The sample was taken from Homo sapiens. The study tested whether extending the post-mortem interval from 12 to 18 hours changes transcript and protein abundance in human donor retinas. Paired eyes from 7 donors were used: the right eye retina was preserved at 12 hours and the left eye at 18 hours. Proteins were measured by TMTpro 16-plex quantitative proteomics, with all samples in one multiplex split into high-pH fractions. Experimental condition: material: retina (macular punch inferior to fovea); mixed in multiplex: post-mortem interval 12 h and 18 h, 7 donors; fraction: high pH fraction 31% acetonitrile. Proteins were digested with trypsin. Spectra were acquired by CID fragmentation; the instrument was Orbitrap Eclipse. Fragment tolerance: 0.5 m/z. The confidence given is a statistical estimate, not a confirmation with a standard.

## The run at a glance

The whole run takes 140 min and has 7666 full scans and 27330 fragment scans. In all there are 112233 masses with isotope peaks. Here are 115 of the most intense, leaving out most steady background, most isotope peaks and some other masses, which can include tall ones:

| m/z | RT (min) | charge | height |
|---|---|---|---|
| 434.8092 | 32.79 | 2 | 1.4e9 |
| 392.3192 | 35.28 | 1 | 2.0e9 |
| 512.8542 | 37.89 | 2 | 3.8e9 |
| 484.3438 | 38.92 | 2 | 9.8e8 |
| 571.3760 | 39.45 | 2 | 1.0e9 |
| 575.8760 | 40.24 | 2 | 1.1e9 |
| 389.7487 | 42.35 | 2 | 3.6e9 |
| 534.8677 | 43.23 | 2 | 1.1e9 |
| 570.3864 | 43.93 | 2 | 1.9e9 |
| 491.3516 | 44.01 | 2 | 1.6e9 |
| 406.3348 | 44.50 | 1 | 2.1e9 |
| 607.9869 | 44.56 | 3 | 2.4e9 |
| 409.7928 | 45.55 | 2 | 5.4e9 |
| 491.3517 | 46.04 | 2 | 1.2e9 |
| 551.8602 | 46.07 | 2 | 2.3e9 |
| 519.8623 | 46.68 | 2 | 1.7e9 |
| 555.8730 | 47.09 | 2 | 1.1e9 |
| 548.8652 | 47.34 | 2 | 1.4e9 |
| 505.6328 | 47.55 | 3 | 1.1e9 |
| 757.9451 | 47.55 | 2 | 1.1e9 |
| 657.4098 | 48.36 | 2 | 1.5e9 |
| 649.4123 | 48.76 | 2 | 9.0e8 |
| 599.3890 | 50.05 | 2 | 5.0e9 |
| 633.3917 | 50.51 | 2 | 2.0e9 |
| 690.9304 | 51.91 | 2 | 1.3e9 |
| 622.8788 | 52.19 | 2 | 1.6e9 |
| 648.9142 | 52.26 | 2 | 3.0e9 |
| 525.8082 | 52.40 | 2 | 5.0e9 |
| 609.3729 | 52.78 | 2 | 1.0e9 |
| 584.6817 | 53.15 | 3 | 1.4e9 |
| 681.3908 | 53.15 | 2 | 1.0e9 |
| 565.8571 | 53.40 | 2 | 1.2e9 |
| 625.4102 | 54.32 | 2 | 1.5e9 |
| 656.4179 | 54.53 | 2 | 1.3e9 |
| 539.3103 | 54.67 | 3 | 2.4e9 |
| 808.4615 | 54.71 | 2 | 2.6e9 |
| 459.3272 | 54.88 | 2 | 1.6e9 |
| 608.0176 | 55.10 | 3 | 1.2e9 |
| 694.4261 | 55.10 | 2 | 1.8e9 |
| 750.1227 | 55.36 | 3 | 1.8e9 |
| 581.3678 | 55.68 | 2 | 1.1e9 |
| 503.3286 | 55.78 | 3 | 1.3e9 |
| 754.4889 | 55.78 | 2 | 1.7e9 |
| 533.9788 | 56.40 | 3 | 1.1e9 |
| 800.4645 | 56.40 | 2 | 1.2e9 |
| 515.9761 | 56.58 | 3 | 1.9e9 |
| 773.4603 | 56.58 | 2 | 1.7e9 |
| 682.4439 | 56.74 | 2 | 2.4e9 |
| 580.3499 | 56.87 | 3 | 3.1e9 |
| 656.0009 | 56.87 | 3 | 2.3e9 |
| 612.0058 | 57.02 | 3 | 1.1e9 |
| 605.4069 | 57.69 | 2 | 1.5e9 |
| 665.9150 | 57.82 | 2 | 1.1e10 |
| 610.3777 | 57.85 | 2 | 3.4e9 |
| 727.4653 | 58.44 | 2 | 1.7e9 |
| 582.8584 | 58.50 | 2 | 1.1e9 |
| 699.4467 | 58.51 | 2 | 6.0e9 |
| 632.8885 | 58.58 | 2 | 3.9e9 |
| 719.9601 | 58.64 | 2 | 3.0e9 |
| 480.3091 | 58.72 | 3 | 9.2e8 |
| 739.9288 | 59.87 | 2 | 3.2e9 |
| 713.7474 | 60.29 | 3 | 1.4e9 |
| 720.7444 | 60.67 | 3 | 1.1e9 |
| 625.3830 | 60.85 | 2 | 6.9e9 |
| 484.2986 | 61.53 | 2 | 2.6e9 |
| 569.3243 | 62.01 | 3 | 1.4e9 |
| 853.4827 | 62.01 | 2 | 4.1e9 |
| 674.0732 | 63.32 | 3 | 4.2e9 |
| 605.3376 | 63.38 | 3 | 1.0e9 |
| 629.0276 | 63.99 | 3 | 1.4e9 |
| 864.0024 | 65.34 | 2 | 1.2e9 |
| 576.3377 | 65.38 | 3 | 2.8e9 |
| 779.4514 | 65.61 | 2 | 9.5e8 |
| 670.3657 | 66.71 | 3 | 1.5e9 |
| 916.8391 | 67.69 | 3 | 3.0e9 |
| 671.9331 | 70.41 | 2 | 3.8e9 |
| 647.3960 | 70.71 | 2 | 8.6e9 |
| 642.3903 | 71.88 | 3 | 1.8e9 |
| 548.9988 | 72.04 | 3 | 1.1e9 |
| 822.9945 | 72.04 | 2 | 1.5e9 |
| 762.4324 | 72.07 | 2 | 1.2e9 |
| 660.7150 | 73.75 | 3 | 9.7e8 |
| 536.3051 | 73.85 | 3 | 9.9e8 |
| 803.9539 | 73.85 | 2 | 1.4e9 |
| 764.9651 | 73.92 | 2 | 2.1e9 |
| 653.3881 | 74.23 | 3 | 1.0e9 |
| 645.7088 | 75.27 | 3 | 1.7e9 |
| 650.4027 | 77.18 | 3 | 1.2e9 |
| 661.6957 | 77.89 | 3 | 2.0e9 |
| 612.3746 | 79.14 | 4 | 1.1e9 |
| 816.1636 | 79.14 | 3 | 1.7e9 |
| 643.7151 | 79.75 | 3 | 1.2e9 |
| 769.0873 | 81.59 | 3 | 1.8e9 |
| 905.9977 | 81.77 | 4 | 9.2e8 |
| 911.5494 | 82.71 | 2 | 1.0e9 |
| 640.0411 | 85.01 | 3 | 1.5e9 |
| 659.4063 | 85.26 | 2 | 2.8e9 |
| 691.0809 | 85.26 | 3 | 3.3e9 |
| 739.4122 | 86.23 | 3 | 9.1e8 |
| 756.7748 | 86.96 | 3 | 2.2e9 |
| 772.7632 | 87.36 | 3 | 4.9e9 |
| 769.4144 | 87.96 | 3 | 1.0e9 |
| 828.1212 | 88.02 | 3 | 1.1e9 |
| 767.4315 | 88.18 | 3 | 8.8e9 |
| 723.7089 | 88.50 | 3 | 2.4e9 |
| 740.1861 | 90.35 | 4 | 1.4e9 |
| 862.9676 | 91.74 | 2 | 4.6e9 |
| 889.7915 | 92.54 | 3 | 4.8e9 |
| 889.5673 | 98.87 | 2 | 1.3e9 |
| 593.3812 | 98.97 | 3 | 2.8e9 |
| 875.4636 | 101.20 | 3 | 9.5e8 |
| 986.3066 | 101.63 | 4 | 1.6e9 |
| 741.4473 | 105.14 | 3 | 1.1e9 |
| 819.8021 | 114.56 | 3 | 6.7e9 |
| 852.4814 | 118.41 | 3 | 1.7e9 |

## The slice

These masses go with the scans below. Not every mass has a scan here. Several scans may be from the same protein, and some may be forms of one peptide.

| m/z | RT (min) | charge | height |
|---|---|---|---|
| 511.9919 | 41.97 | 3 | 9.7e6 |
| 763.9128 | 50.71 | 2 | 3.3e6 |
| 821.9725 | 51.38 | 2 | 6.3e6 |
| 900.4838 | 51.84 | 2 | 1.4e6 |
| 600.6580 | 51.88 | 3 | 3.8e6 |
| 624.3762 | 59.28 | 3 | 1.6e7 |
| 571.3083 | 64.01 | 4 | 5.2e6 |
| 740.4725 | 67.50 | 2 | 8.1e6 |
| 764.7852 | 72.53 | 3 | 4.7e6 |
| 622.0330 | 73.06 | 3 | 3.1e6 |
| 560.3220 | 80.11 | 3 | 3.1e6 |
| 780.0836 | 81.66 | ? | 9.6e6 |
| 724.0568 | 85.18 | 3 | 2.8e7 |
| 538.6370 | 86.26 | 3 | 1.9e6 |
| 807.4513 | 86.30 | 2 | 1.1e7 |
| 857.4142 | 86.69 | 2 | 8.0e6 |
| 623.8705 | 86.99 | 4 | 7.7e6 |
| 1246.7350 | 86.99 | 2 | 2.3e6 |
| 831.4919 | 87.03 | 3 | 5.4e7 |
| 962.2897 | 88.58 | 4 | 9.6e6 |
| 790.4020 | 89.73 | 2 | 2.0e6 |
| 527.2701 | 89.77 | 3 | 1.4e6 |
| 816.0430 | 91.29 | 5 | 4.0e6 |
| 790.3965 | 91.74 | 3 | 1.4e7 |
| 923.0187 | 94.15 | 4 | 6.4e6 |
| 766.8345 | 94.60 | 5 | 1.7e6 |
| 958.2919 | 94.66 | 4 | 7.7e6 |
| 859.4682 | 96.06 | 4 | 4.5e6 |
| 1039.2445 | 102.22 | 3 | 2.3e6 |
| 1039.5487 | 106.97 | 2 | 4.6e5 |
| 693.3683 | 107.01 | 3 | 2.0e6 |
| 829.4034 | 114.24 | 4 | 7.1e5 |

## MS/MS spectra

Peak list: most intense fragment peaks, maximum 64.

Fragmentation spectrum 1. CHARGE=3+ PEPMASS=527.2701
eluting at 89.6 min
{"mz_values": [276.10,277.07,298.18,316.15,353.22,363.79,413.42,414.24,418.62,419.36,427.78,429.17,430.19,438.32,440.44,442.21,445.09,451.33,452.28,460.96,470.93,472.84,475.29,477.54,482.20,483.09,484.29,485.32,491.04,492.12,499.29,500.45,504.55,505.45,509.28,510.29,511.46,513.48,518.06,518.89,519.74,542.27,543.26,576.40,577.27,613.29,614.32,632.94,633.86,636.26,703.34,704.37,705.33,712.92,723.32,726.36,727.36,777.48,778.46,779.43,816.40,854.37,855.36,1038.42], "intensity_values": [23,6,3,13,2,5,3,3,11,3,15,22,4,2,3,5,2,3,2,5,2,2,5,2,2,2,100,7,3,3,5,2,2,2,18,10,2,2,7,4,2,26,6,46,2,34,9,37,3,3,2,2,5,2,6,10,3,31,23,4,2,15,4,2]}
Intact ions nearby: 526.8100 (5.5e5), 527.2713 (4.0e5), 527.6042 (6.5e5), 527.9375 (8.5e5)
Candidate peptides: {"[TMTpro]-MAESMLAILC[Carbamidomethyl]H": "confident"}
Protein: E3 ubiquitin-protein ligase HUWE1 (HUWE1, Q7Z6Z7)
Fragment assignments: 316.15 y2, 429.17 y3, 542.27 y4, 613.29 y5, 726.36 y6, 363.79 y6^2, 636.26 b3, 723.32 b4, 854.37 b5, 427.78 b5^2, 484.29 b6^2, 1038.42 b7, 576.40 b8^2, 632.94 b9^2, 712.92 b10^2, 705.33 b4-H2O, 418.62 b5-H2O^2, 430.19 y3 isotope, 543.26 y4 isotope, 614.32 y5 isotope, 727.36 y6 isotope, 855.36 b5 isotope

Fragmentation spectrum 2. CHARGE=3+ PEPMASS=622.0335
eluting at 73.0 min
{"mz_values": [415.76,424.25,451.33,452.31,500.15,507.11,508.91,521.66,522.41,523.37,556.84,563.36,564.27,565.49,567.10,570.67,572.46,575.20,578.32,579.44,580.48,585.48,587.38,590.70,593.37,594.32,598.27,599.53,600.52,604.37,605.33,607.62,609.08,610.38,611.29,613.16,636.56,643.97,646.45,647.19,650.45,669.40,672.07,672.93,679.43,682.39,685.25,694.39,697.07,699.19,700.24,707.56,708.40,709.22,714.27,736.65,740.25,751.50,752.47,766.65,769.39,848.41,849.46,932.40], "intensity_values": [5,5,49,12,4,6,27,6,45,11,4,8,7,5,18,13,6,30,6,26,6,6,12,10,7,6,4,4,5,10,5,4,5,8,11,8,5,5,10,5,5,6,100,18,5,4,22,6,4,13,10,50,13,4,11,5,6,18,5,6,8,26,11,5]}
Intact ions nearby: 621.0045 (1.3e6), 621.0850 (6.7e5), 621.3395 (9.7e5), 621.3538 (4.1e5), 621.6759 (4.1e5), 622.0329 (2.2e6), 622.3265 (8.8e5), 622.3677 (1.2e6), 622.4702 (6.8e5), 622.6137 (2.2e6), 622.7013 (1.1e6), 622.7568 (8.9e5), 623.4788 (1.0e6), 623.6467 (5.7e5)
Candidate peptides: {"[TMTpro]-DMPSIPVLNAAK[TMTpro]": "confident"}
Protein: Calmodulin-regulated spectrin-associated protein 2 (CAMSAP2, Q08AD1)
Fragment assignments: 451.33 y1, 522.41 y2, 593.37 y3, 508.91 y7^2, 848.41 b5, 579.44 b8^2, 672.07 b10^2, 707.56 y4 or b11^2, 452.31 y1 isotope, 523.37 y2 isotope, 849.46 b5 isotope

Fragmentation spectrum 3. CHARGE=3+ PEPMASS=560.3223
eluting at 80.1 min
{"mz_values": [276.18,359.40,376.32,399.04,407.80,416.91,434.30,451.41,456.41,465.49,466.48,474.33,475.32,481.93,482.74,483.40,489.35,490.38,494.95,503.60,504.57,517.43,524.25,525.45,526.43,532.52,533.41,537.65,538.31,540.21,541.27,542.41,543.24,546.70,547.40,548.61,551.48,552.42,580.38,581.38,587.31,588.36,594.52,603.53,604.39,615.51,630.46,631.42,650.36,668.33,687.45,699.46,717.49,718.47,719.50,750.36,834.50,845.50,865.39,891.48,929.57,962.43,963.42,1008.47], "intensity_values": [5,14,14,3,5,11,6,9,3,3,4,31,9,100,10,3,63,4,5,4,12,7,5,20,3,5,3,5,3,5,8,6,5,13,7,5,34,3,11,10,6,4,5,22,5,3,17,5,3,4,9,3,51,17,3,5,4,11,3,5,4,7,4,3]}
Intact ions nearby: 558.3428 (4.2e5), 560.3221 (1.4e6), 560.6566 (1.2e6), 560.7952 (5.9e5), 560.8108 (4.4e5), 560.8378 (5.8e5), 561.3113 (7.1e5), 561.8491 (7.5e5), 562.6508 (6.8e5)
Candidate peptides: {"[TMTpro]-VLLSPDYLPAMR": "confident"}
Protein: E3 ubiquitin-protein ligase HUWE1 (HUWE1, Q7Z6Z7)
Fragment assignments: 474.33 y4, 587.31 y5, 750.36 y6, 865.39 y7, 962.43 y8, 481.93 y8^2, 525.45 y9^2, 517.43 b2, 630.46 b3, 717.49 b4, 929.57 b6, 546.70 b7^2, 603.53 b8^2, 687.45 b10^2, 699.46 b4-H2O, 489.35 a2, 475.32 y4 isotope, 631.42 b3 isotope, 718.47 b4 isotope, 963.42 y8 isotope

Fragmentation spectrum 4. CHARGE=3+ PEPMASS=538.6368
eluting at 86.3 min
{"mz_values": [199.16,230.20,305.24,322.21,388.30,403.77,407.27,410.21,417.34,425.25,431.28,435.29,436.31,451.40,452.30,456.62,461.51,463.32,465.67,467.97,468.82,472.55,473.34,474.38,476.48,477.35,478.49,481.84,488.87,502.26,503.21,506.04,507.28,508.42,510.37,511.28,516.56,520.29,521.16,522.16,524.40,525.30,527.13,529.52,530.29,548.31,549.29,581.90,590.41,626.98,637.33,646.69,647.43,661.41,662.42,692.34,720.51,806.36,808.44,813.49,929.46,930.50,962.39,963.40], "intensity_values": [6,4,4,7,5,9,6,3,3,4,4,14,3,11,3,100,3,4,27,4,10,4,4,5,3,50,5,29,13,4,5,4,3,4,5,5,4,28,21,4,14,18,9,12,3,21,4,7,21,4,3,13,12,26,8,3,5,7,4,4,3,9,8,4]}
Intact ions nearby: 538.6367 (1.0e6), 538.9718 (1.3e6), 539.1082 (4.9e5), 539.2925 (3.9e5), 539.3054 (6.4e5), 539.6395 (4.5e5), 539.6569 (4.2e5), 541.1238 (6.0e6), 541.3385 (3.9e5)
Candidate peptides: {"[TMTpro]-SDANNFLILFR": "fairly confident"}
Protein: Calmodulin-regulated spectrin-associated protein 2 (CAMSAP2, Q08AD1)
Fragment assignments: 322.21 y2, 435.29 y3, 548.31 y4, 661.41 y5, 808.44 y6, 692.34 b4, 806.36 b5, 403.77 b5^2, 477.35 b6^2, 590.41 b8^2, 646.69 b9^2, 436.31 y3 isotope, 549.29 y4 isotope, 662.42 y5 isotope

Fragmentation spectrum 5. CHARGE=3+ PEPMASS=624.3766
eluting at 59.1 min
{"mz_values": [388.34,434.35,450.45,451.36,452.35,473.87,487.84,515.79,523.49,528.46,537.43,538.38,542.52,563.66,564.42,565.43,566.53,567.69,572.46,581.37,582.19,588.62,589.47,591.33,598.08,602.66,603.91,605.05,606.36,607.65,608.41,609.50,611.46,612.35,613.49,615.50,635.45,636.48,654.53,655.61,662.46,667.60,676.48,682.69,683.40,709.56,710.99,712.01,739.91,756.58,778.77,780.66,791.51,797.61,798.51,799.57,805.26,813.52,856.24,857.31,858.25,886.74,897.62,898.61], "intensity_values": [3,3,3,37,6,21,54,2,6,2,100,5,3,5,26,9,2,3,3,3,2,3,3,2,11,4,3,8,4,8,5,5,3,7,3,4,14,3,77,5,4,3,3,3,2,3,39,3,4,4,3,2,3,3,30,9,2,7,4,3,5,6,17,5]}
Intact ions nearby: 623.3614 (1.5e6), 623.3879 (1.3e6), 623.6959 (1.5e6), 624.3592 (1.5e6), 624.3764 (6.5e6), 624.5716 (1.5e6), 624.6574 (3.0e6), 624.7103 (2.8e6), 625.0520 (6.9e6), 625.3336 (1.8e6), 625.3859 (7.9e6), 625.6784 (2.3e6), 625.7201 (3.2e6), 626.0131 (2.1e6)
Candidate peptides: unassigned

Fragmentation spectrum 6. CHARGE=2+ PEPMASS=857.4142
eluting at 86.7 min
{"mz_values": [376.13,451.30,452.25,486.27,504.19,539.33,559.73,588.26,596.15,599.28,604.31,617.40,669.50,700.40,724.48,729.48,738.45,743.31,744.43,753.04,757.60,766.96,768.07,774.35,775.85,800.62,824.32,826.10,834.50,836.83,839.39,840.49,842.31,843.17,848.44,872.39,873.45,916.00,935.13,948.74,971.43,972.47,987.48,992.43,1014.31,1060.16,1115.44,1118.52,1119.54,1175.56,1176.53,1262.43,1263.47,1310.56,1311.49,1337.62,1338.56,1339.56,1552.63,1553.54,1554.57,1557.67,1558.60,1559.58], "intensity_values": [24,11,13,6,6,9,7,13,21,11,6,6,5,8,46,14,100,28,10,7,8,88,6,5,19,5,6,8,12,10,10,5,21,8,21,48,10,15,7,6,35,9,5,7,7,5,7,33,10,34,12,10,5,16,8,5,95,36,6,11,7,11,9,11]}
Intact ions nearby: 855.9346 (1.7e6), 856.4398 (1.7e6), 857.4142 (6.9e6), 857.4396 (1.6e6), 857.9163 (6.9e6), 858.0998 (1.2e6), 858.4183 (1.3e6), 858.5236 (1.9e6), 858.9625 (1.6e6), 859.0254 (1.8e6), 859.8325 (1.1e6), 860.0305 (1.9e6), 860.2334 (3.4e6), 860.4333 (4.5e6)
Candidate peptides: {"[TMTpro]-FFTGDVFGYHGY": "confident"}
Protein: SUMO-activating enzyme subunit 1 (SAE1, Q9UBE0)
Fragment assignments: 376.13 y3, 539.33 y4, 596.15 y5, 743.31 y6, 842.31 y7, 1014.31 y9, 1115.44 y10, 1262.43 y11, 452.25 b1, 599.28 b2, 700.40 b3, 872.39 b5, 971.43 b6, 1118.52 b7, 1175.56 b8, 1338.56 b9, 738.45 b10^2, 766.96 b11^2, 824.32 y7-H2O, 729.48 a4 or b10-H2O^2, 848.44 precursor-H2O^2, 744.43 y6 isotope, 843.17 y7 isotope, 873.45 b5 isotope, 972.47 b6 isotope, 1119.54 b7 isotope, 1176.53 b8 isotope, 1263.47 y11 isotope, 1339.56 b9 isotope

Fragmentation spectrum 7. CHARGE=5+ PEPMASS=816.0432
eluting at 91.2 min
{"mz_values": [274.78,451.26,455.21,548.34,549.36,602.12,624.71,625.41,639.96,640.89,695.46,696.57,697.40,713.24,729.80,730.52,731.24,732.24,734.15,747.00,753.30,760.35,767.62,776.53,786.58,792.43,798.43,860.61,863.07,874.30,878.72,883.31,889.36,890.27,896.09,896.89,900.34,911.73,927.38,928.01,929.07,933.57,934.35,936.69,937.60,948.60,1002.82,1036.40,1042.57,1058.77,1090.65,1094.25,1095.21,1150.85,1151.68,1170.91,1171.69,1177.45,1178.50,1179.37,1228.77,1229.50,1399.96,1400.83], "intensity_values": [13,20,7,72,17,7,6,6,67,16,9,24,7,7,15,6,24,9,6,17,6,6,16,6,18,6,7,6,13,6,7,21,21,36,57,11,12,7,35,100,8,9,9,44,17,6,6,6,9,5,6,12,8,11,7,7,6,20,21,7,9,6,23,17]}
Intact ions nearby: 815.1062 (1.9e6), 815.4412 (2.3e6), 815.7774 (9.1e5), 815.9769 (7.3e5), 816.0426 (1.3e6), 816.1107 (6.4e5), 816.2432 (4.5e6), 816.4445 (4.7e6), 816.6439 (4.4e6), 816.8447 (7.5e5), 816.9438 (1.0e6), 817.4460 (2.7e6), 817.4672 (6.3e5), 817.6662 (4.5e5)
Candidate peptides: {"[TMTpro]-YNILPEK[TMTpro]EEFPFALGVQTLPQTC[Carbamidomethyl]DEPK[TMTpro]": "confident"}
Protein: Alpha-2-macroglobulin (A2M, P01023)
Fragment assignments: 451.26 y1, 548.34 y2, 274.78 y2^2, 792.43 y4, 639.96 y8^2, 696.57 y9^2, 747.00 y10^2, 860.61 y12^2, 889.36 y13^2, 695.46 b3, 734.15 b7^2, 798.43 b8^2, 863.07 b9^2, 936.69 b10^2, 1058.77 b12^2, 1150.85 b14^2, 1228.77 b16^2, 1399.96 b19^2, 1036.40 y6-NH3, 1094.25 b13^2 or y17-H2O^2, 549.36 y2 isotope

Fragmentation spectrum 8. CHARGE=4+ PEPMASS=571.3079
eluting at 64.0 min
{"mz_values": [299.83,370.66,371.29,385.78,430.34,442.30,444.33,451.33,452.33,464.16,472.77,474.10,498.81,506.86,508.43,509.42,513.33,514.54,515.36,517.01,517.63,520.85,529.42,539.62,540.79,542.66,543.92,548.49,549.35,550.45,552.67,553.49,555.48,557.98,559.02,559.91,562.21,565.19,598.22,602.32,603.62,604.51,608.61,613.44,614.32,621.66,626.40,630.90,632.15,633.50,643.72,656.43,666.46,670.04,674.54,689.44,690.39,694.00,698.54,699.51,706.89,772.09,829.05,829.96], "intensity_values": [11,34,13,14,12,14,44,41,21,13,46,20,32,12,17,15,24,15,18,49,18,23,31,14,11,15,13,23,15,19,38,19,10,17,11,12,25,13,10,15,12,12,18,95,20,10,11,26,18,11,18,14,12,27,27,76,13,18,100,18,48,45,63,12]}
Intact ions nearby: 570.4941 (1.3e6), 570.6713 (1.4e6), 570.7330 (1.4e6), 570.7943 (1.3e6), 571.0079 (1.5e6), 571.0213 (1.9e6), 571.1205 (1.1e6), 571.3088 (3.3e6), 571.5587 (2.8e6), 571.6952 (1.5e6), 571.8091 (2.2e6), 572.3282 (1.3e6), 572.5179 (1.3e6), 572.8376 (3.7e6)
Candidate peptides: {"[TMTpro]-HALNFGIGGDGTQHVLWR": "confident"}
Protein: Platelet-activating factor acetylhydrolase IB subunit alpha1 (PAFAH1B3, Q15102)
Fragment assignments: 474.10 y3, 498.81 y8^2, 613.44 y11^2, 670.04 y12^2, 698.54 y13^2, 772.09 y14^2, 829.05 y15^2, 442.30 b1, 513.33 b2, 626.40 b3, 370.66 b4^2, 444.33 b5^2, 472.77 b6^2, 529.42 b7^2, 557.98 b8^2

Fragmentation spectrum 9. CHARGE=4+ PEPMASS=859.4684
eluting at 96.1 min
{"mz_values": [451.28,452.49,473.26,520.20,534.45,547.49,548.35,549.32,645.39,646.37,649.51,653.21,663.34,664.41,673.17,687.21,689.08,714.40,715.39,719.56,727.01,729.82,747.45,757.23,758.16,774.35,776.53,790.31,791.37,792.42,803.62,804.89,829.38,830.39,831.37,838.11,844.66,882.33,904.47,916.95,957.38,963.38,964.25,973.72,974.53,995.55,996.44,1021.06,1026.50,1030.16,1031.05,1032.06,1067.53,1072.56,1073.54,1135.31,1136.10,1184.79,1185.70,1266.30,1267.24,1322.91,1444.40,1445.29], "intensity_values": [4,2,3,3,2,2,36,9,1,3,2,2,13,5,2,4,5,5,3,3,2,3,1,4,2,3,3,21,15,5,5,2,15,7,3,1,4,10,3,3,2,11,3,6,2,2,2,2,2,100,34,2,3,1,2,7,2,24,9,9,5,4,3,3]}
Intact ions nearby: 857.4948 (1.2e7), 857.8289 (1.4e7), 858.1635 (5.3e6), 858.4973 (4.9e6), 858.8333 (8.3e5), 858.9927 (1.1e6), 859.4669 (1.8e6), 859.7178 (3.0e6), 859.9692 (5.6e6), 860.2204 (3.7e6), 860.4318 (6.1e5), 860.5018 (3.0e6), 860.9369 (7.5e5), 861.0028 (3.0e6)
Candidate peptides: {"[TMTpro]-VVSM[Oxidation]DENFHPLNELIPLVYIQDPK[TMTpro]": "fairly confident"}
Protein: Alpha-2-macroglobulin (A2M, P01023)
Fragment assignments: 451.28 y1, 548.35 y2, 663.34 y3, 904.47 y5, 1067.53 y6, 689.08 y9^2, 916.95 b13^2, 973.72 b14^2, 1030.16 b15^2, 1135.31 b17^2, 1184.79 b18^2, 1266.30 b19^2, 1322.91 b20^2, 1444.40 b22^2, 646.37 y3-NH3, 774.35 y4-NH3, 963.38 b6-H2O, 549.32 y2 isotope, 664.41 y3 isotope, 964.25 b6-H2O isotope

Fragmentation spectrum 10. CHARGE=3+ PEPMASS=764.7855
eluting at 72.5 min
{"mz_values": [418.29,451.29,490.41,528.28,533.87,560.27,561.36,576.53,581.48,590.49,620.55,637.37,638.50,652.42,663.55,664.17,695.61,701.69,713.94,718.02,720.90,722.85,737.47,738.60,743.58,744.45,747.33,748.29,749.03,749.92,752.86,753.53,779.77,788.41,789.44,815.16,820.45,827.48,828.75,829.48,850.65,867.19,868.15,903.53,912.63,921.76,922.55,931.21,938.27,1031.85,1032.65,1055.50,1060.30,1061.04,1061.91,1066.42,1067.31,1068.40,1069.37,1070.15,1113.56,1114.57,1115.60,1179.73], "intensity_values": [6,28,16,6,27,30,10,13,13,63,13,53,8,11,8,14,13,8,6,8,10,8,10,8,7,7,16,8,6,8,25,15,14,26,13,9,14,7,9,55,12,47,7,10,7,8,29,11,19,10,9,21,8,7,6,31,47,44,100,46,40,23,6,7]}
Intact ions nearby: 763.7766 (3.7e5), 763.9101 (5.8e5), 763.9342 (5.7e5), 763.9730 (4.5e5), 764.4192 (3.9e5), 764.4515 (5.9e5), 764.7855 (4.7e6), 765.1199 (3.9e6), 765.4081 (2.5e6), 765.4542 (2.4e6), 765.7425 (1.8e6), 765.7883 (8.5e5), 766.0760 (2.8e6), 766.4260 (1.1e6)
Candidate peptides: {"[TMTpro]-IK[TMTpro]ESLPIDIDQLSGR": "confident"}
Protein: Oxidation resistance protein 1 (OXR1, Q8N573)
Fragment assignments: 560.27 y5, 788.41 y7, 903.53 y8, 1113.56 y10, 938.27 y14^2, 418.29 b1, 850.65 b2, 490.41 b3^2, 1066.42 b4, 533.87 b4^2, 1179.73 b5, 590.49 b5^2, 695.61 b7^2, 752.86 b8^2, 867.19 b10^2, 931.21 b11^2, 561.36 y5 isotope, 789.44 y7 isotope, 1114.57 y10 isotope

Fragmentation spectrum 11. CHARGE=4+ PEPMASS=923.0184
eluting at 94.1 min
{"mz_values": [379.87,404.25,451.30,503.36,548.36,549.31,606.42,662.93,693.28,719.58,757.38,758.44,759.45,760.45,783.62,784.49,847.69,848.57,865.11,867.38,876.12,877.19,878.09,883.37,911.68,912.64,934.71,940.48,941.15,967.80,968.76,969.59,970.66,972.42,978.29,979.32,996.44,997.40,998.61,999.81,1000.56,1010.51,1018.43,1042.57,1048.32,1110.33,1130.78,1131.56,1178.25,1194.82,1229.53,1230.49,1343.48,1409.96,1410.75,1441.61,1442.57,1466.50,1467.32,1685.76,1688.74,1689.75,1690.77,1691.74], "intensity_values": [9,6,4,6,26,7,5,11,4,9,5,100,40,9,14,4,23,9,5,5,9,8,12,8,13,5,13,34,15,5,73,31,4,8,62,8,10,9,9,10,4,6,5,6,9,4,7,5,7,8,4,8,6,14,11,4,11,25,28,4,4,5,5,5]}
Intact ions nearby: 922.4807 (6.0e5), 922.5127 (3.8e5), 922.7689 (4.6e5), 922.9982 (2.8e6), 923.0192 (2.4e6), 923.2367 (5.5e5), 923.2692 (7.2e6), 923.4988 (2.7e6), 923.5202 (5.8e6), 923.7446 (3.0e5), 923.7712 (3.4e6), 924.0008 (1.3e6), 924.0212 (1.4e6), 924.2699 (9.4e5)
Candidate peptides: {"[TMTpro]-HGLANLTAELLQQGANPNLQTEEALPLPK[TMTpro]": "confident"}
Protein: Rabankyrin-5 (ANKFY1, Q9P2R3)
Fragment assignments: 451.30 y1, 548.36 y2, 758.44 y4, 379.87 y4^2, 934.71 y14^2, 998.61 y16^2, 606.42 b9^2, 662.93 b10^2, 719.58 b11^2, 783.62 b12^2, 847.69 b13^2, 876.12 b14^2, 911.68 b15^2, 968.76 b16^2, 1130.78 b19^2, 1409.96 b24^2, 1466.50 b25^2, 549.31 y2 isotope, 759.45 y4 isotope

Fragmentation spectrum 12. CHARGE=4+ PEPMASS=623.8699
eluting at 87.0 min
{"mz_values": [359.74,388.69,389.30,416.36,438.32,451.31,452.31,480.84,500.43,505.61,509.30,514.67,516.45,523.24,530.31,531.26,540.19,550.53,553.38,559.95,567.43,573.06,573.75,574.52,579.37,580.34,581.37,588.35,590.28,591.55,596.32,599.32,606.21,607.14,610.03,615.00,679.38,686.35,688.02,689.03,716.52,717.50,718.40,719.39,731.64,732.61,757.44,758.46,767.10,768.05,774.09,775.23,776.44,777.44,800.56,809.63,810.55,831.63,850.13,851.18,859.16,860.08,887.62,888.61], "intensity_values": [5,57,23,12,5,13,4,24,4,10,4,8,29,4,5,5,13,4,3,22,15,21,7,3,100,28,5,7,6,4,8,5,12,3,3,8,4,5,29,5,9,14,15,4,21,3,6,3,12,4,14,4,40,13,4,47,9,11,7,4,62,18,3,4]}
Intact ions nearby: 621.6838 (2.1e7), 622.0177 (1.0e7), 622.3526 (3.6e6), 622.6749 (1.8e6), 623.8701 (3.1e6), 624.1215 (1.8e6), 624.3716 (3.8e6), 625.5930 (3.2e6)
Candidate peptides: {"[TMTpro]-VSVQLEASPAFLAVPVEK[TMTpro]": "confident"}
Protein: Alpha-2-macroglobulin (A2M, P01023)
Fragment assignments: 451.31 y1, 580.34 y2, 679.38 y3, 776.44 y4, 388.69 y4^2, 688.02 y10^2, 731.64 y11^2, 767.10 y12^2, 590.28 b3, 718.40 b4, 717.50 b11^2, 774.09 b12^2, 809.63 b13^2, 859.16 b14^2, 831.63 y13^2 or b5, 452.31 y1 isotope, 581.37 y2 isotope, 719.39 b4 isotope, 777.44 y4 isotope

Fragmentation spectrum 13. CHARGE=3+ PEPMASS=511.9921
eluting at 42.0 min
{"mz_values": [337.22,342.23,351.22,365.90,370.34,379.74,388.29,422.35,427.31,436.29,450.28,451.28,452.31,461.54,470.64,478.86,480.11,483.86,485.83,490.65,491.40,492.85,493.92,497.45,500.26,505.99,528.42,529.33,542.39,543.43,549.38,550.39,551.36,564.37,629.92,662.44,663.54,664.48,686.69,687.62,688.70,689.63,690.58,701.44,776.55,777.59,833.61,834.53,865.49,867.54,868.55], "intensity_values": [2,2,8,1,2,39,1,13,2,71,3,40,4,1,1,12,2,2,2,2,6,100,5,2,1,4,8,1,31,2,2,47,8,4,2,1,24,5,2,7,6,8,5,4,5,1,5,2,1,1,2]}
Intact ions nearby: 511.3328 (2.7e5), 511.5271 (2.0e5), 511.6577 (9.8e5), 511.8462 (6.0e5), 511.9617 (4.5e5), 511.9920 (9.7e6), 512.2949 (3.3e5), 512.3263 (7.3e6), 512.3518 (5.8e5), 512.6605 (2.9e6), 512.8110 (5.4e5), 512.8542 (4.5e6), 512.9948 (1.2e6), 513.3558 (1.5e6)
Candidate peptides: {"[TMTpro]-TGTHGLLVK[TMTpro]": "fairly confident"}
Protein: Alpha-2-macroglobulin (A2M, P01023)
Fragment assignments: 451.28 y1, 550.39 y2, 663.54 y3, 776.55 y4, 833.61 y5, 485.83 y6^2, 564.37 b3, 701.44 b4, 351.22 b4^2, 379.74 b5^2, 436.29 b6^2, 492.85 b7^2, 542.39 b8^2, 452.31 y1 isotope, 551.36 y2 isotope, 664.48 y3 isotope, 777.59 y4 isotope, 834.53 y5 isotope

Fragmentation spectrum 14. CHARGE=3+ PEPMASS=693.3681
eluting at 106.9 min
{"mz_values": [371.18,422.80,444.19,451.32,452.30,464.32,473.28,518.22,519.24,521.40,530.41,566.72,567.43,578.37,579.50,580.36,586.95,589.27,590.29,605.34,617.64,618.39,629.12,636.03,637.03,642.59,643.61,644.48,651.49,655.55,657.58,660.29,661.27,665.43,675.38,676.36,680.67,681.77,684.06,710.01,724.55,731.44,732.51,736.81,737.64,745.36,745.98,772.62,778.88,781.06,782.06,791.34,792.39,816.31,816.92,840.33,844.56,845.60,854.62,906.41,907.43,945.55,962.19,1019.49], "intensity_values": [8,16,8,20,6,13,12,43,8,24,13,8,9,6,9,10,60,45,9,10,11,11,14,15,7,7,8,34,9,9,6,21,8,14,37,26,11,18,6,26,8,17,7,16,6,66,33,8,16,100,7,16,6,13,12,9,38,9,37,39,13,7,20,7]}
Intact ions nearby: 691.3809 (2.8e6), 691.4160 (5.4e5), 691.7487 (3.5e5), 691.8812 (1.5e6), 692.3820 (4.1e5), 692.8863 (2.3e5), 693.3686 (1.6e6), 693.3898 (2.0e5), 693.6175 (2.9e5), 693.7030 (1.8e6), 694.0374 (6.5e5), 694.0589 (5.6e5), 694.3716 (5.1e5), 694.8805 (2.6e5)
Candidate peptides: {"[TMTpro]-VVDLITNLDMAAFQSH": "confident"}
Protein: E3 ubiquitin-protein ligase HUWE1 (HUWE1, Q7Z6Z7)
Fragment assignments: 371.18 y3, 518.22 y4, 589.27 y5, 660.29 y6, 791.34 y7, 906.41 y8, 1019.49 y9, 567.43 y10^2, 618.39 b3, 731.44 b4, 844.56 b5, 945.55 b6, 586.95 b8^2, 644.48 b9^2, 710.01 b10^2, 745.36 b11^2, 781.06 b12^2, 854.62 b13^2, 962.19 b15^2, 519.24 y4 isotope, 590.29 y5 isotope, 661.27 y6 isotope, 732.51 b4 isotope, 792.39 y7 isotope, 845.60 b5 isotope, 907.43 y8 isotope

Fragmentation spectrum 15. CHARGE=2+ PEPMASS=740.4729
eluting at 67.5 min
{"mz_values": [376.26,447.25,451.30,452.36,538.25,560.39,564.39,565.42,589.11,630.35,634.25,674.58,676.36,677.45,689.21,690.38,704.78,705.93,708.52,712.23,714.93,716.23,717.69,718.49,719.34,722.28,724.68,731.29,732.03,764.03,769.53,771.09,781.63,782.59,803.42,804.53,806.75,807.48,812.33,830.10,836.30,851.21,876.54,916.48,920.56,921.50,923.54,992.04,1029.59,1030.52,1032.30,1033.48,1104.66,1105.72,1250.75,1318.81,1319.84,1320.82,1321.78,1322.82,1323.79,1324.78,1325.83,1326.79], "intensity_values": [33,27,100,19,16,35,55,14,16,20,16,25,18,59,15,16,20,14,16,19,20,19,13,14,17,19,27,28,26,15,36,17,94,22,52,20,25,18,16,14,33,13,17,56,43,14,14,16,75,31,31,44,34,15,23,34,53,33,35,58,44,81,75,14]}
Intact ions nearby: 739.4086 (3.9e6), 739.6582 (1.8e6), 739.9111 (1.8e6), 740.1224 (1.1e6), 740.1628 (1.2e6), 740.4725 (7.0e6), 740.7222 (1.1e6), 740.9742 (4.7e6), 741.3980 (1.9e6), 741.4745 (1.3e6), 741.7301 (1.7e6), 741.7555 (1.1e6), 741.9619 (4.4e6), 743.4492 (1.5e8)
Candidate peptides: {"[TMTpro]-AALNELLK[TMTpro]": "confident"}
Protein: Superkiller complex protein 3 (SKIC3, Q6PGP7)
Fragment assignments: 451.30 y1, 564.39 y2, 677.45 y3, 920.56 y5, 1033.48 y6, 1104.66 y7, 376.26 b1, 447.25 b2, 560.39 b3, 803.42 b5, 916.48 b6, 1029.59 b7, 731.29 precursor-H2O^2, 452.36 y1 isotope, 565.42 y2 isotope, 804.53 b5 isotope, 921.50 y5 isotope, 1030.52 b7 isotope, 1105.72 y7 isotope

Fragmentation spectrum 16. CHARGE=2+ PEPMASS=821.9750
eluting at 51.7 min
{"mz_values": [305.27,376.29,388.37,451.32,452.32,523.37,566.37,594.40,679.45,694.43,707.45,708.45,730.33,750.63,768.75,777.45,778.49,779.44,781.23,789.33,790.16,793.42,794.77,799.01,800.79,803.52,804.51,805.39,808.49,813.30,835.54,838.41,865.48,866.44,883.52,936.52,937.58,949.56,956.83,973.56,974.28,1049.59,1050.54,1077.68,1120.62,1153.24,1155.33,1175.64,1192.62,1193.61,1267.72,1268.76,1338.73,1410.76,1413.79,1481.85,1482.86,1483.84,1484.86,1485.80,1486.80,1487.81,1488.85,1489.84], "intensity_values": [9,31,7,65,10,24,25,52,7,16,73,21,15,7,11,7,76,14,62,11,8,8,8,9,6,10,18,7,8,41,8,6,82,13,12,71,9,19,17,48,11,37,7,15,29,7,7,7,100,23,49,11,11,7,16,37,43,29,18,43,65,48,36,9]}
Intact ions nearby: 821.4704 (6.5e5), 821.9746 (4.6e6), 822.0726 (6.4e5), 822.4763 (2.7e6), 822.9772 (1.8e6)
Candidate peptides: {"[TMTpro]-AFALAGNQDK[TMTpro]": "confident"}
Protein: Alpha-2-macroglobulin (A2M, P01023)
Fragment assignments: 451.32 y1, 694.43 y3, 808.49 y4, 865.48 y5, 936.52 y6, 1049.59 y7, 1120.62 y8, 1267.72 y9, 376.29 b1, 523.37 b2, 594.40 b3, 707.45 b4, 778.49 b5, 835.54 b6, 949.56 b7, 1077.68 b8, 1192.62 b9, 1175.64 b9-NH3, 679.45 a4, 750.63 a5, 566.37 y2 or a3, 813.30 precursor-H2O^2, 452.32 y1 isotope, 708.45 b4 isotope, 779.44 b5 isotope, 866.44 y5 isotope, 937.58 y6 isotope, 1050.54 y7 isotope, 1193.61 b9 isotope, 1268.76 y9 isotope

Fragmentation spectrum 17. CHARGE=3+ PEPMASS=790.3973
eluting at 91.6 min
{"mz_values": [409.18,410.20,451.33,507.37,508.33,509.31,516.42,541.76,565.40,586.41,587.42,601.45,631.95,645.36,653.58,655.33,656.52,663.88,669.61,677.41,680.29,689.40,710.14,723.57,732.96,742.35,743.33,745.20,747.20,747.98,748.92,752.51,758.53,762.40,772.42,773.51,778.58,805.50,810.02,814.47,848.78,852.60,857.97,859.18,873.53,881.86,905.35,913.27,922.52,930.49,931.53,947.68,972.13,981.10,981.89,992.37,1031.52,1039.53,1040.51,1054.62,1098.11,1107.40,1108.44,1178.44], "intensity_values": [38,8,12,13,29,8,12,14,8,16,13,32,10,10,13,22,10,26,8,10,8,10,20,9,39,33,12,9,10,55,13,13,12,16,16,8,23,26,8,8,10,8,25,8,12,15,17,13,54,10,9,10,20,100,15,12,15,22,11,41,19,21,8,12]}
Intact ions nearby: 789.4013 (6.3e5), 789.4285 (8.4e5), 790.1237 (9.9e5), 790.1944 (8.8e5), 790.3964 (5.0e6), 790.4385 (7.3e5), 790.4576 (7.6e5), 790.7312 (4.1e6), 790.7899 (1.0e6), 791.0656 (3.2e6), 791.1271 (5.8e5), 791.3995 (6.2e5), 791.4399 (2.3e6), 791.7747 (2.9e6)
Candidate peptides: {"[TMTpro]-LLNLDGTC[Carbamidomethyl]ADSYSFVFSR": "confident"}
Protein: Retinol-binding protein 4 (RBP4, P02753)
Fragment assignments: 409.18 y3, 508.33 y4, 655.33 y5, 742.35 y6, 905.35 y7, 992.37 y8, 1107.40 y9, 1178.44 y10, 645.36 b3, 758.53 b4, 873.53 b5, 930.49 b6, 1031.52 b7, 631.95 b9^2, 689.40 b10^2, 732.96 b11^2, 814.47 b12^2, 857.97 b13^2, 981.10 b15^2, 1054.62 b16^2, 1098.11 b17^2, 680.29 b10-H2O^2, 805.50 b12-H2O^2, 922.52 b14-H2O^2, 972.13 b15-H2O^2, 410.20 y3 isotope, 509.31 y4 isotope, 656.52 y5 isotope, 743.33 y6 isotope, 1108.44 y9 isotope

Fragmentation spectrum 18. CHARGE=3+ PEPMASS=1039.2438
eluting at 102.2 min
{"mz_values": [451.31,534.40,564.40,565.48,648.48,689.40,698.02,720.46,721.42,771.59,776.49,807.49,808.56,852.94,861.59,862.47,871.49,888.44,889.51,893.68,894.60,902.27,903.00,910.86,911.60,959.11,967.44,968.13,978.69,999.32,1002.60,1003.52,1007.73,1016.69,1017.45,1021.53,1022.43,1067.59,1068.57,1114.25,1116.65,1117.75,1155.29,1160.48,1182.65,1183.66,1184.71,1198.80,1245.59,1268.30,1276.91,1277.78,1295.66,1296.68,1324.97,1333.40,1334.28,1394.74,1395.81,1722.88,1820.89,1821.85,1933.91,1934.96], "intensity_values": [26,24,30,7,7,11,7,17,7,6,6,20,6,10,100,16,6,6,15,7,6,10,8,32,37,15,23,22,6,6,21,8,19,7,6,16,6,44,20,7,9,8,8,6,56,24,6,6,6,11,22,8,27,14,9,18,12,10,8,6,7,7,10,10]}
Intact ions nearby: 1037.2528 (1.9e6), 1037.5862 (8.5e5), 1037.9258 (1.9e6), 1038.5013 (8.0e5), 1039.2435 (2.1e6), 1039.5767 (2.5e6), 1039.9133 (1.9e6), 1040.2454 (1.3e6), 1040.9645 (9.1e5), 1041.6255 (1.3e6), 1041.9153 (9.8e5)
Candidate peptides: {"[TMTpro]-AVTLSILNDNDNFVLDPYSGVIK[TMTpro]": "confident"}
Protein: Protocadherin-9 (PCDH9, Q9HC56)
Fragment assignments: 451.31 y1, 564.40 y2, 720.46 y4, 807.49 y5, 1067.59 y7, 534.40 y7^2, 1182.65 y8, 1295.66 y9, 648.48 y9^2, 1394.74 y10, 698.02 y10^2, 771.59 y11^2, 1114.25 y17^2, 689.40 b4, 776.49 b5, 889.51 b6, 1002.60 b7, 1116.65 b8, 861.59 b13^2, 1820.89 b14, 910.86 b14^2, 1933.91 b15, 967.44 b15^2, 1155.29 b18^2, 1198.80 b19^2, 1276.91 b21^2, 1333.40 b22^2, 871.49 b6-H2O, 852.94 b13-H2O^2 or b13-NH3^2, 565.48 y2 isotope, 721.42 y4 isotope, 808.56 y5 isotope, 1003.52 b7 isotope, 1068.57 y7 isotope, 1117.75 b8 isotope, 1183.66 y8 isotope, 1296.68 y9 isotope, 1395.81 y10 isotope, 1821.85 b14 isotope, 1934.96 b15 isotope

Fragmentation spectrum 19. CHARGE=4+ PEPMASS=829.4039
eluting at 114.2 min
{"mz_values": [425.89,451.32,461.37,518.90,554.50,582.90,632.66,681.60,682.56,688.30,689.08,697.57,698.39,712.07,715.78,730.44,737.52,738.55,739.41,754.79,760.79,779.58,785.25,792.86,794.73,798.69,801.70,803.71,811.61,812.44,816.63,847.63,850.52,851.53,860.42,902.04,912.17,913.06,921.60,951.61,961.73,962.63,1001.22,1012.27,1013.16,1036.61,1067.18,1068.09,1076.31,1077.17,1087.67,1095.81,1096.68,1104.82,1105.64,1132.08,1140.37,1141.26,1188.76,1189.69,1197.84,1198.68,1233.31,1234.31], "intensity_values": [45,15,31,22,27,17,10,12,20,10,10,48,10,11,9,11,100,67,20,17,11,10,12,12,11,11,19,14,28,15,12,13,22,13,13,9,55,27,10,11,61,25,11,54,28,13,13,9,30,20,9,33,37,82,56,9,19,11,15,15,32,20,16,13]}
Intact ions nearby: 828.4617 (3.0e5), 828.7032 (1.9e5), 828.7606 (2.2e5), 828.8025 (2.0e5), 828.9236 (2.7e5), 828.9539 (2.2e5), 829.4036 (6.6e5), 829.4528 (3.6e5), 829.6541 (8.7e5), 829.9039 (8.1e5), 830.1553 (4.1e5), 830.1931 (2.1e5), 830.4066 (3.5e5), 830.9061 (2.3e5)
Candidate peptides: {"[TMTpro]-FDGILADAGQTVENMSWMLVC[Carbamidomethyl]DRPER": "fairly confident"}
Protein: E3 ubiquitin-protein ligase HUWE1 (HUWE1, Q7Z6Z7)
Fragment assignments: 847.63 y13^2, 912.17 y14^2, 961.73 y15^2, 1012.27 y16^2, 1076.31 y17^2, 1104.82 y18^2, 1140.37 y19^2, 1197.84 y20^2, 737.52 b4, 850.52 b5, 921.60 b6, 1036.61 b7, 697.57 b11^2, 811.61 b13^2, 1233.31 y21^2 or b20-H2O^2, 851.53 b5 isotope

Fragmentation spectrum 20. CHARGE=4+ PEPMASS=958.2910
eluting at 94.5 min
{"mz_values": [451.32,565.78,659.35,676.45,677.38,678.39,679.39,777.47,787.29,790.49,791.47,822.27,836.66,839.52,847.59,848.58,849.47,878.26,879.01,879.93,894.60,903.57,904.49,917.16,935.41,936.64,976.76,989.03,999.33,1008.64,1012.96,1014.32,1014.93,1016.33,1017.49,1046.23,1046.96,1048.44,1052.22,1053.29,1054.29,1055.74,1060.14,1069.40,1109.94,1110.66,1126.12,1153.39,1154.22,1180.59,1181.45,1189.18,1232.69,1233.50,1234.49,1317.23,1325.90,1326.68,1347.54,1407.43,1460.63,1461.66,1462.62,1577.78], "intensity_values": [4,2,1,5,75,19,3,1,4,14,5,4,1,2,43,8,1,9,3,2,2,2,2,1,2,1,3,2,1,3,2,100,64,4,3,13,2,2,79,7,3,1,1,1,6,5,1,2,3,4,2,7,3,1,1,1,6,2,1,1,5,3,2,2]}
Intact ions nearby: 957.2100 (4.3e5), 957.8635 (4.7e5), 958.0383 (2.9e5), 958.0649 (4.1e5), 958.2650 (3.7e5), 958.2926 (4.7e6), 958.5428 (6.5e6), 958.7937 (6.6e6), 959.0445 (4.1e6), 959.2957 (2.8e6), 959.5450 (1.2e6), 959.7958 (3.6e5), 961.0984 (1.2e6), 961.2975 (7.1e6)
Candidate peptides: {"[TMTpro]-AVDQSVLLMK[TMTpro]PDAELSASSVYNLLPEK[TMTpro]": "confident"}
Protein: Alpha-2-macroglobulin (A2M, P01023)
Fragment assignments: 451.32 y1, 677.38 y3, 790.49 y4, 903.57 y5, 1180.59 y7, 847.59 b10^2, 1189.18 b17^2, 1232.69 b18^2, 1325.90 b20^2, 678.39 y3 isotope, 791.47 y4 isotope, 1181.45 y7 isotope

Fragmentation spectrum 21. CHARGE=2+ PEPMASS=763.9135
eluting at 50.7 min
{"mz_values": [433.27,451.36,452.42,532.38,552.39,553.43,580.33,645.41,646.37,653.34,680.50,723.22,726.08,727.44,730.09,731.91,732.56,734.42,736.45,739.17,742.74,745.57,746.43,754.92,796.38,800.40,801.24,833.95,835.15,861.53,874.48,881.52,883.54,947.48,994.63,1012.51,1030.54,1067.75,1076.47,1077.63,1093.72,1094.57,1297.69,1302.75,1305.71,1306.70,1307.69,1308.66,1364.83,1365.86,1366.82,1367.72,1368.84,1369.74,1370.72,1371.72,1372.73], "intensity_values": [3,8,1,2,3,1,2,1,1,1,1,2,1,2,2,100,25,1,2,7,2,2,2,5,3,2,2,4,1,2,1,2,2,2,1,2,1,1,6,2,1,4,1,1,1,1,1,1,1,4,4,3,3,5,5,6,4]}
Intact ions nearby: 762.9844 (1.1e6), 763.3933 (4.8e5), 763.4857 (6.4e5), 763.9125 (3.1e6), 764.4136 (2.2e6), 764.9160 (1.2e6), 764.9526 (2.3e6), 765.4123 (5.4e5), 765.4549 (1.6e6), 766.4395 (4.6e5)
Candidate peptides: not identified

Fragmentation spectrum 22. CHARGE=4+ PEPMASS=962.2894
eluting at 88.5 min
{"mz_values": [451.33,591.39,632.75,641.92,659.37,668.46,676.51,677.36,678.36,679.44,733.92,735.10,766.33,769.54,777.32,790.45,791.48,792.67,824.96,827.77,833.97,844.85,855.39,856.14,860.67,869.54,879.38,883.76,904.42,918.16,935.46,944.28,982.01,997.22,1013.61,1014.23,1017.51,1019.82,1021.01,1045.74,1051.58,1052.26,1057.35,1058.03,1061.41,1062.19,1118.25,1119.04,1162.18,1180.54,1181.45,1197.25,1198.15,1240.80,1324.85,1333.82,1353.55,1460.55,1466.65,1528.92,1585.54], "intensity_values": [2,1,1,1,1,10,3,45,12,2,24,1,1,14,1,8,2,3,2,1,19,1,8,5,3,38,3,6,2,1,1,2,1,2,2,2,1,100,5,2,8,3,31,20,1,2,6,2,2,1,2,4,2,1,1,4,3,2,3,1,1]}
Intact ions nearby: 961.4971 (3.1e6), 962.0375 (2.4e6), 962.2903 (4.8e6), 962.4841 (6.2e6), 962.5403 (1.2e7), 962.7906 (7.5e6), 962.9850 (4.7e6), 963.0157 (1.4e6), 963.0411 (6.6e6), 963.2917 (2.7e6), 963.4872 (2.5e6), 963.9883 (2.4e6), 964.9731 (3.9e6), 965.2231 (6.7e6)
Relative to scan 20, this peptide measures about 15.99 Da heavier. Recurring here: scan 20's y3 and y4. Shifted by that mass, divided by the ion's charge: that scan's b10^2 to 855.39, b17^2 to 1197.25, b20^2 to 1333.82.
Candidate peptides: {"[TMTpro]-AVDQSVLLM[Oxidation]K[TMTpro]PDAELSASSVYNLLPEK[TMTpro]": "confident"}
Protein: Alpha-2-macroglobulin (A2M, P01023)
Fragment assignments: 677.36 y3, 790.45 y4, 855.39 b10^2, 997.22 b13^2, 1118.25 b15^2, 1197.25 b17^2, 1333.82 b20^2, 678.36 y3 isotope, 791.48 y4 isotope

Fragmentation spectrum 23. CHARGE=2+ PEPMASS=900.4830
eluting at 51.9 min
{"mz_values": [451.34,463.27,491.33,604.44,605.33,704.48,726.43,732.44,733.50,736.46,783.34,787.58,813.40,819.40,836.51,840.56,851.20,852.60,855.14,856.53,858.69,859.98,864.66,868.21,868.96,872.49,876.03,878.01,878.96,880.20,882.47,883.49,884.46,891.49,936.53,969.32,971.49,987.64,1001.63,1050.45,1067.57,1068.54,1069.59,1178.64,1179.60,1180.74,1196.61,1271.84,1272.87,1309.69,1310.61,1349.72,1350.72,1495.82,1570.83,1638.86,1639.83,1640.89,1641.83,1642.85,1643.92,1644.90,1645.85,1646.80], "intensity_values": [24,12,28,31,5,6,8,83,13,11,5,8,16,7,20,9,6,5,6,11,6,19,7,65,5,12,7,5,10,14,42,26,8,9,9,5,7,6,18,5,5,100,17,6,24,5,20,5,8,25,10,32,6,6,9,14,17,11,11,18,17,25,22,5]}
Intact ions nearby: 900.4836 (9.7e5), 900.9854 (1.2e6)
Candidate peptides: {"[TMTpro]-WIQPSASC[Carbamidomethyl]DK[TMTpro]": "confident"}
Protein: Inner nuclear membrane protein Man1 (LEMD3, Q9Y2U8)
Fragment assignments: 451.34 y1, 726.43 y3, 813.40 y4, 971.49 y6, 1068.54 y7, 1196.61 y8, 1309.69 y9, 491.33 b1, 604.44 b2, 732.44 b3, 987.64 b6, 1349.72 b9, 1050.45 y7-H2O, 1178.64 y8-H2O, 1179.60 y8-NH3, 463.27 a1, 704.48 a3, 891.49 precursor-H2O^2, 605.33 b2 isotope, 733.50 b3 isotope, 1069.59 y7 isotope, 1180.74 y8-NH3 isotope, 1310.61 y9 isotope, 1350.72 b9 isotope

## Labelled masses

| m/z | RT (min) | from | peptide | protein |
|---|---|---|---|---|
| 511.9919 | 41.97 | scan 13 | [TMTpro]-TGTHGLLVK[TMTpro] | A2M |
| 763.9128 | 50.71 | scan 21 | unknown | - |
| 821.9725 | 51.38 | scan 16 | [TMTpro]-AFALAGNQDK[TMTpro] | A2M |
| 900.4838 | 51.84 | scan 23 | [TMTpro]-WIQPSASC[Carbamidomethyl]DK[TMTpro] | LEMD3 |
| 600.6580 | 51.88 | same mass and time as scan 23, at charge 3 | [TMTpro]-WIQPSASC[Carbamidomethyl]DK[TMTpro] | LEMD3 |
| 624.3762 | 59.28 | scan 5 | unknown | - |
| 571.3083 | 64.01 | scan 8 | [TMTpro]-HALNFGIGGDGTQHVLWR | PAFAH1B3 |
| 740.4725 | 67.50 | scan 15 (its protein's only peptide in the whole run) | [TMTpro]-AALNELLK[TMTpro] | SKIC3 (rests on one peptide) |
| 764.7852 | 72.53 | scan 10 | [TMTpro]-IK[TMTpro]ESLPIDIDQLSGR | OXR1 |
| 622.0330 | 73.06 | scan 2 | [TMTpro]-DMPSIPVLNAAK[TMTpro] | CAMSAP2 |
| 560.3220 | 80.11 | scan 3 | [TMTpro]-VLLSPDYLPAMR | HUWE1 |
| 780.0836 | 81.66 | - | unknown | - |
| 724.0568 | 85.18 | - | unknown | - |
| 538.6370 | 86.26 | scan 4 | [TMTpro]-SDANNFLILFR | CAMSAP2 |
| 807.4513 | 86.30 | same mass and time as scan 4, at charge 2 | [TMTpro]-SDANNFLILFR | CAMSAP2 |
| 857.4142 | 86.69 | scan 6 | [TMTpro]-FFTGDVFGYHGY | SAE1 |
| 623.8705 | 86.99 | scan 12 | [TMTpro]-VSVQLEASPAFLAVPVEK[TMTpro] | A2M |
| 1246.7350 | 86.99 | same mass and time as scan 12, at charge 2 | [TMTpro]-VSVQLEASPAFLAVPVEK[TMTpro] | A2M |
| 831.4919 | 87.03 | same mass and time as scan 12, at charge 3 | [TMTpro]-VSVQLEASPAFLAVPVEK[TMTpro] | A2M |
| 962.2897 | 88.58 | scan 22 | [TMTpro]-AVDQSVLLM[Oxidation]K[TMTpro]PDAELSASSVYNLLPEK[TMTpro] | A2M |
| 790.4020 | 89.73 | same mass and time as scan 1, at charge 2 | [TMTpro]-MAESMLAILC[Carbamidomethyl]H | HUWE1 |
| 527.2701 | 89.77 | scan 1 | [TMTpro]-MAESMLAILC[Carbamidomethyl]H | HUWE1 |
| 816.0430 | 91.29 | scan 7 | [TMTpro]-YNILPEK[TMTpro]EEFPFALGVQTLPQTC[Carbamidomethyl]DEPK[TMTpro] | A2M |
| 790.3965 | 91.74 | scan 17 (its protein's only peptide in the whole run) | [TMTpro]-LLNLDGTC[Carbamidomethyl]ADSYSFVFSR | RBP4 (rests on one peptide) |
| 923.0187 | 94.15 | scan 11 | [TMTpro]-HGLANLTAELLQQGANPNLQTEEALPLPK[TMTpro] | ANKFY1 |
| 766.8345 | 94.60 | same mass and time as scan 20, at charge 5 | [TMTpro]-AVDQSVLLMK[TMTpro]PDAELSASSVYNLLPEK[TMTpro] | A2M |
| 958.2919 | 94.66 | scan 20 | [TMTpro]-AVDQSVLLMK[TMTpro]PDAELSASSVYNLLPEK[TMTpro] | A2M |
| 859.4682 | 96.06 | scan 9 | [TMTpro]-VVSM[Oxidation]DENFHPLNELIPLVYIQDPK[TMTpro] | A2M |
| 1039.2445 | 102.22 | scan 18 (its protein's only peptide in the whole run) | [TMTpro]-AVTLSILNDNDNFVLDPYSGVIK[TMTpro] | PCDH9 (rests on one peptide) |
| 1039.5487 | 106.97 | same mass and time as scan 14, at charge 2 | [TMTpro]-VVDLITNLDMAAFQSH | HUWE1 |
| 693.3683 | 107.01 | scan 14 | [TMTpro]-VVDLITNLDMAAFQSH | HUWE1 |
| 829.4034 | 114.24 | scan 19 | [TMTpro]-FDGILADAGQTVENMSWMLVC[Carbamidomethyl]DRPER | HUWE1 |

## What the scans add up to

- Scans 1, 3, 14 and 19: 4 peptides of E3 ubiquitin-protein ligase HUWE1 (HUWE1, Q7Z6Z7). These scans cover residues 61-86, 435-450, 633-644 and 1269-1279 of its 4374 residues.
- Scans 2 and 4: 2 peptides of Calmodulin-regulated spectrin-associated protein 2 (CAMSAP2, Q08AD1). These scans cover residues 357-368 and 1393-1403 of its 1489 residues.
- Scans 7, 9, 12, 13, 16, 20 and 22: 6 peptides of Alpha-2-macroglobulin (A2M, P01023). These scans cover residues 148-171, 508-516, 599-625, 824-841, 1153-1162 and 1330-1356 of its 1474 residues.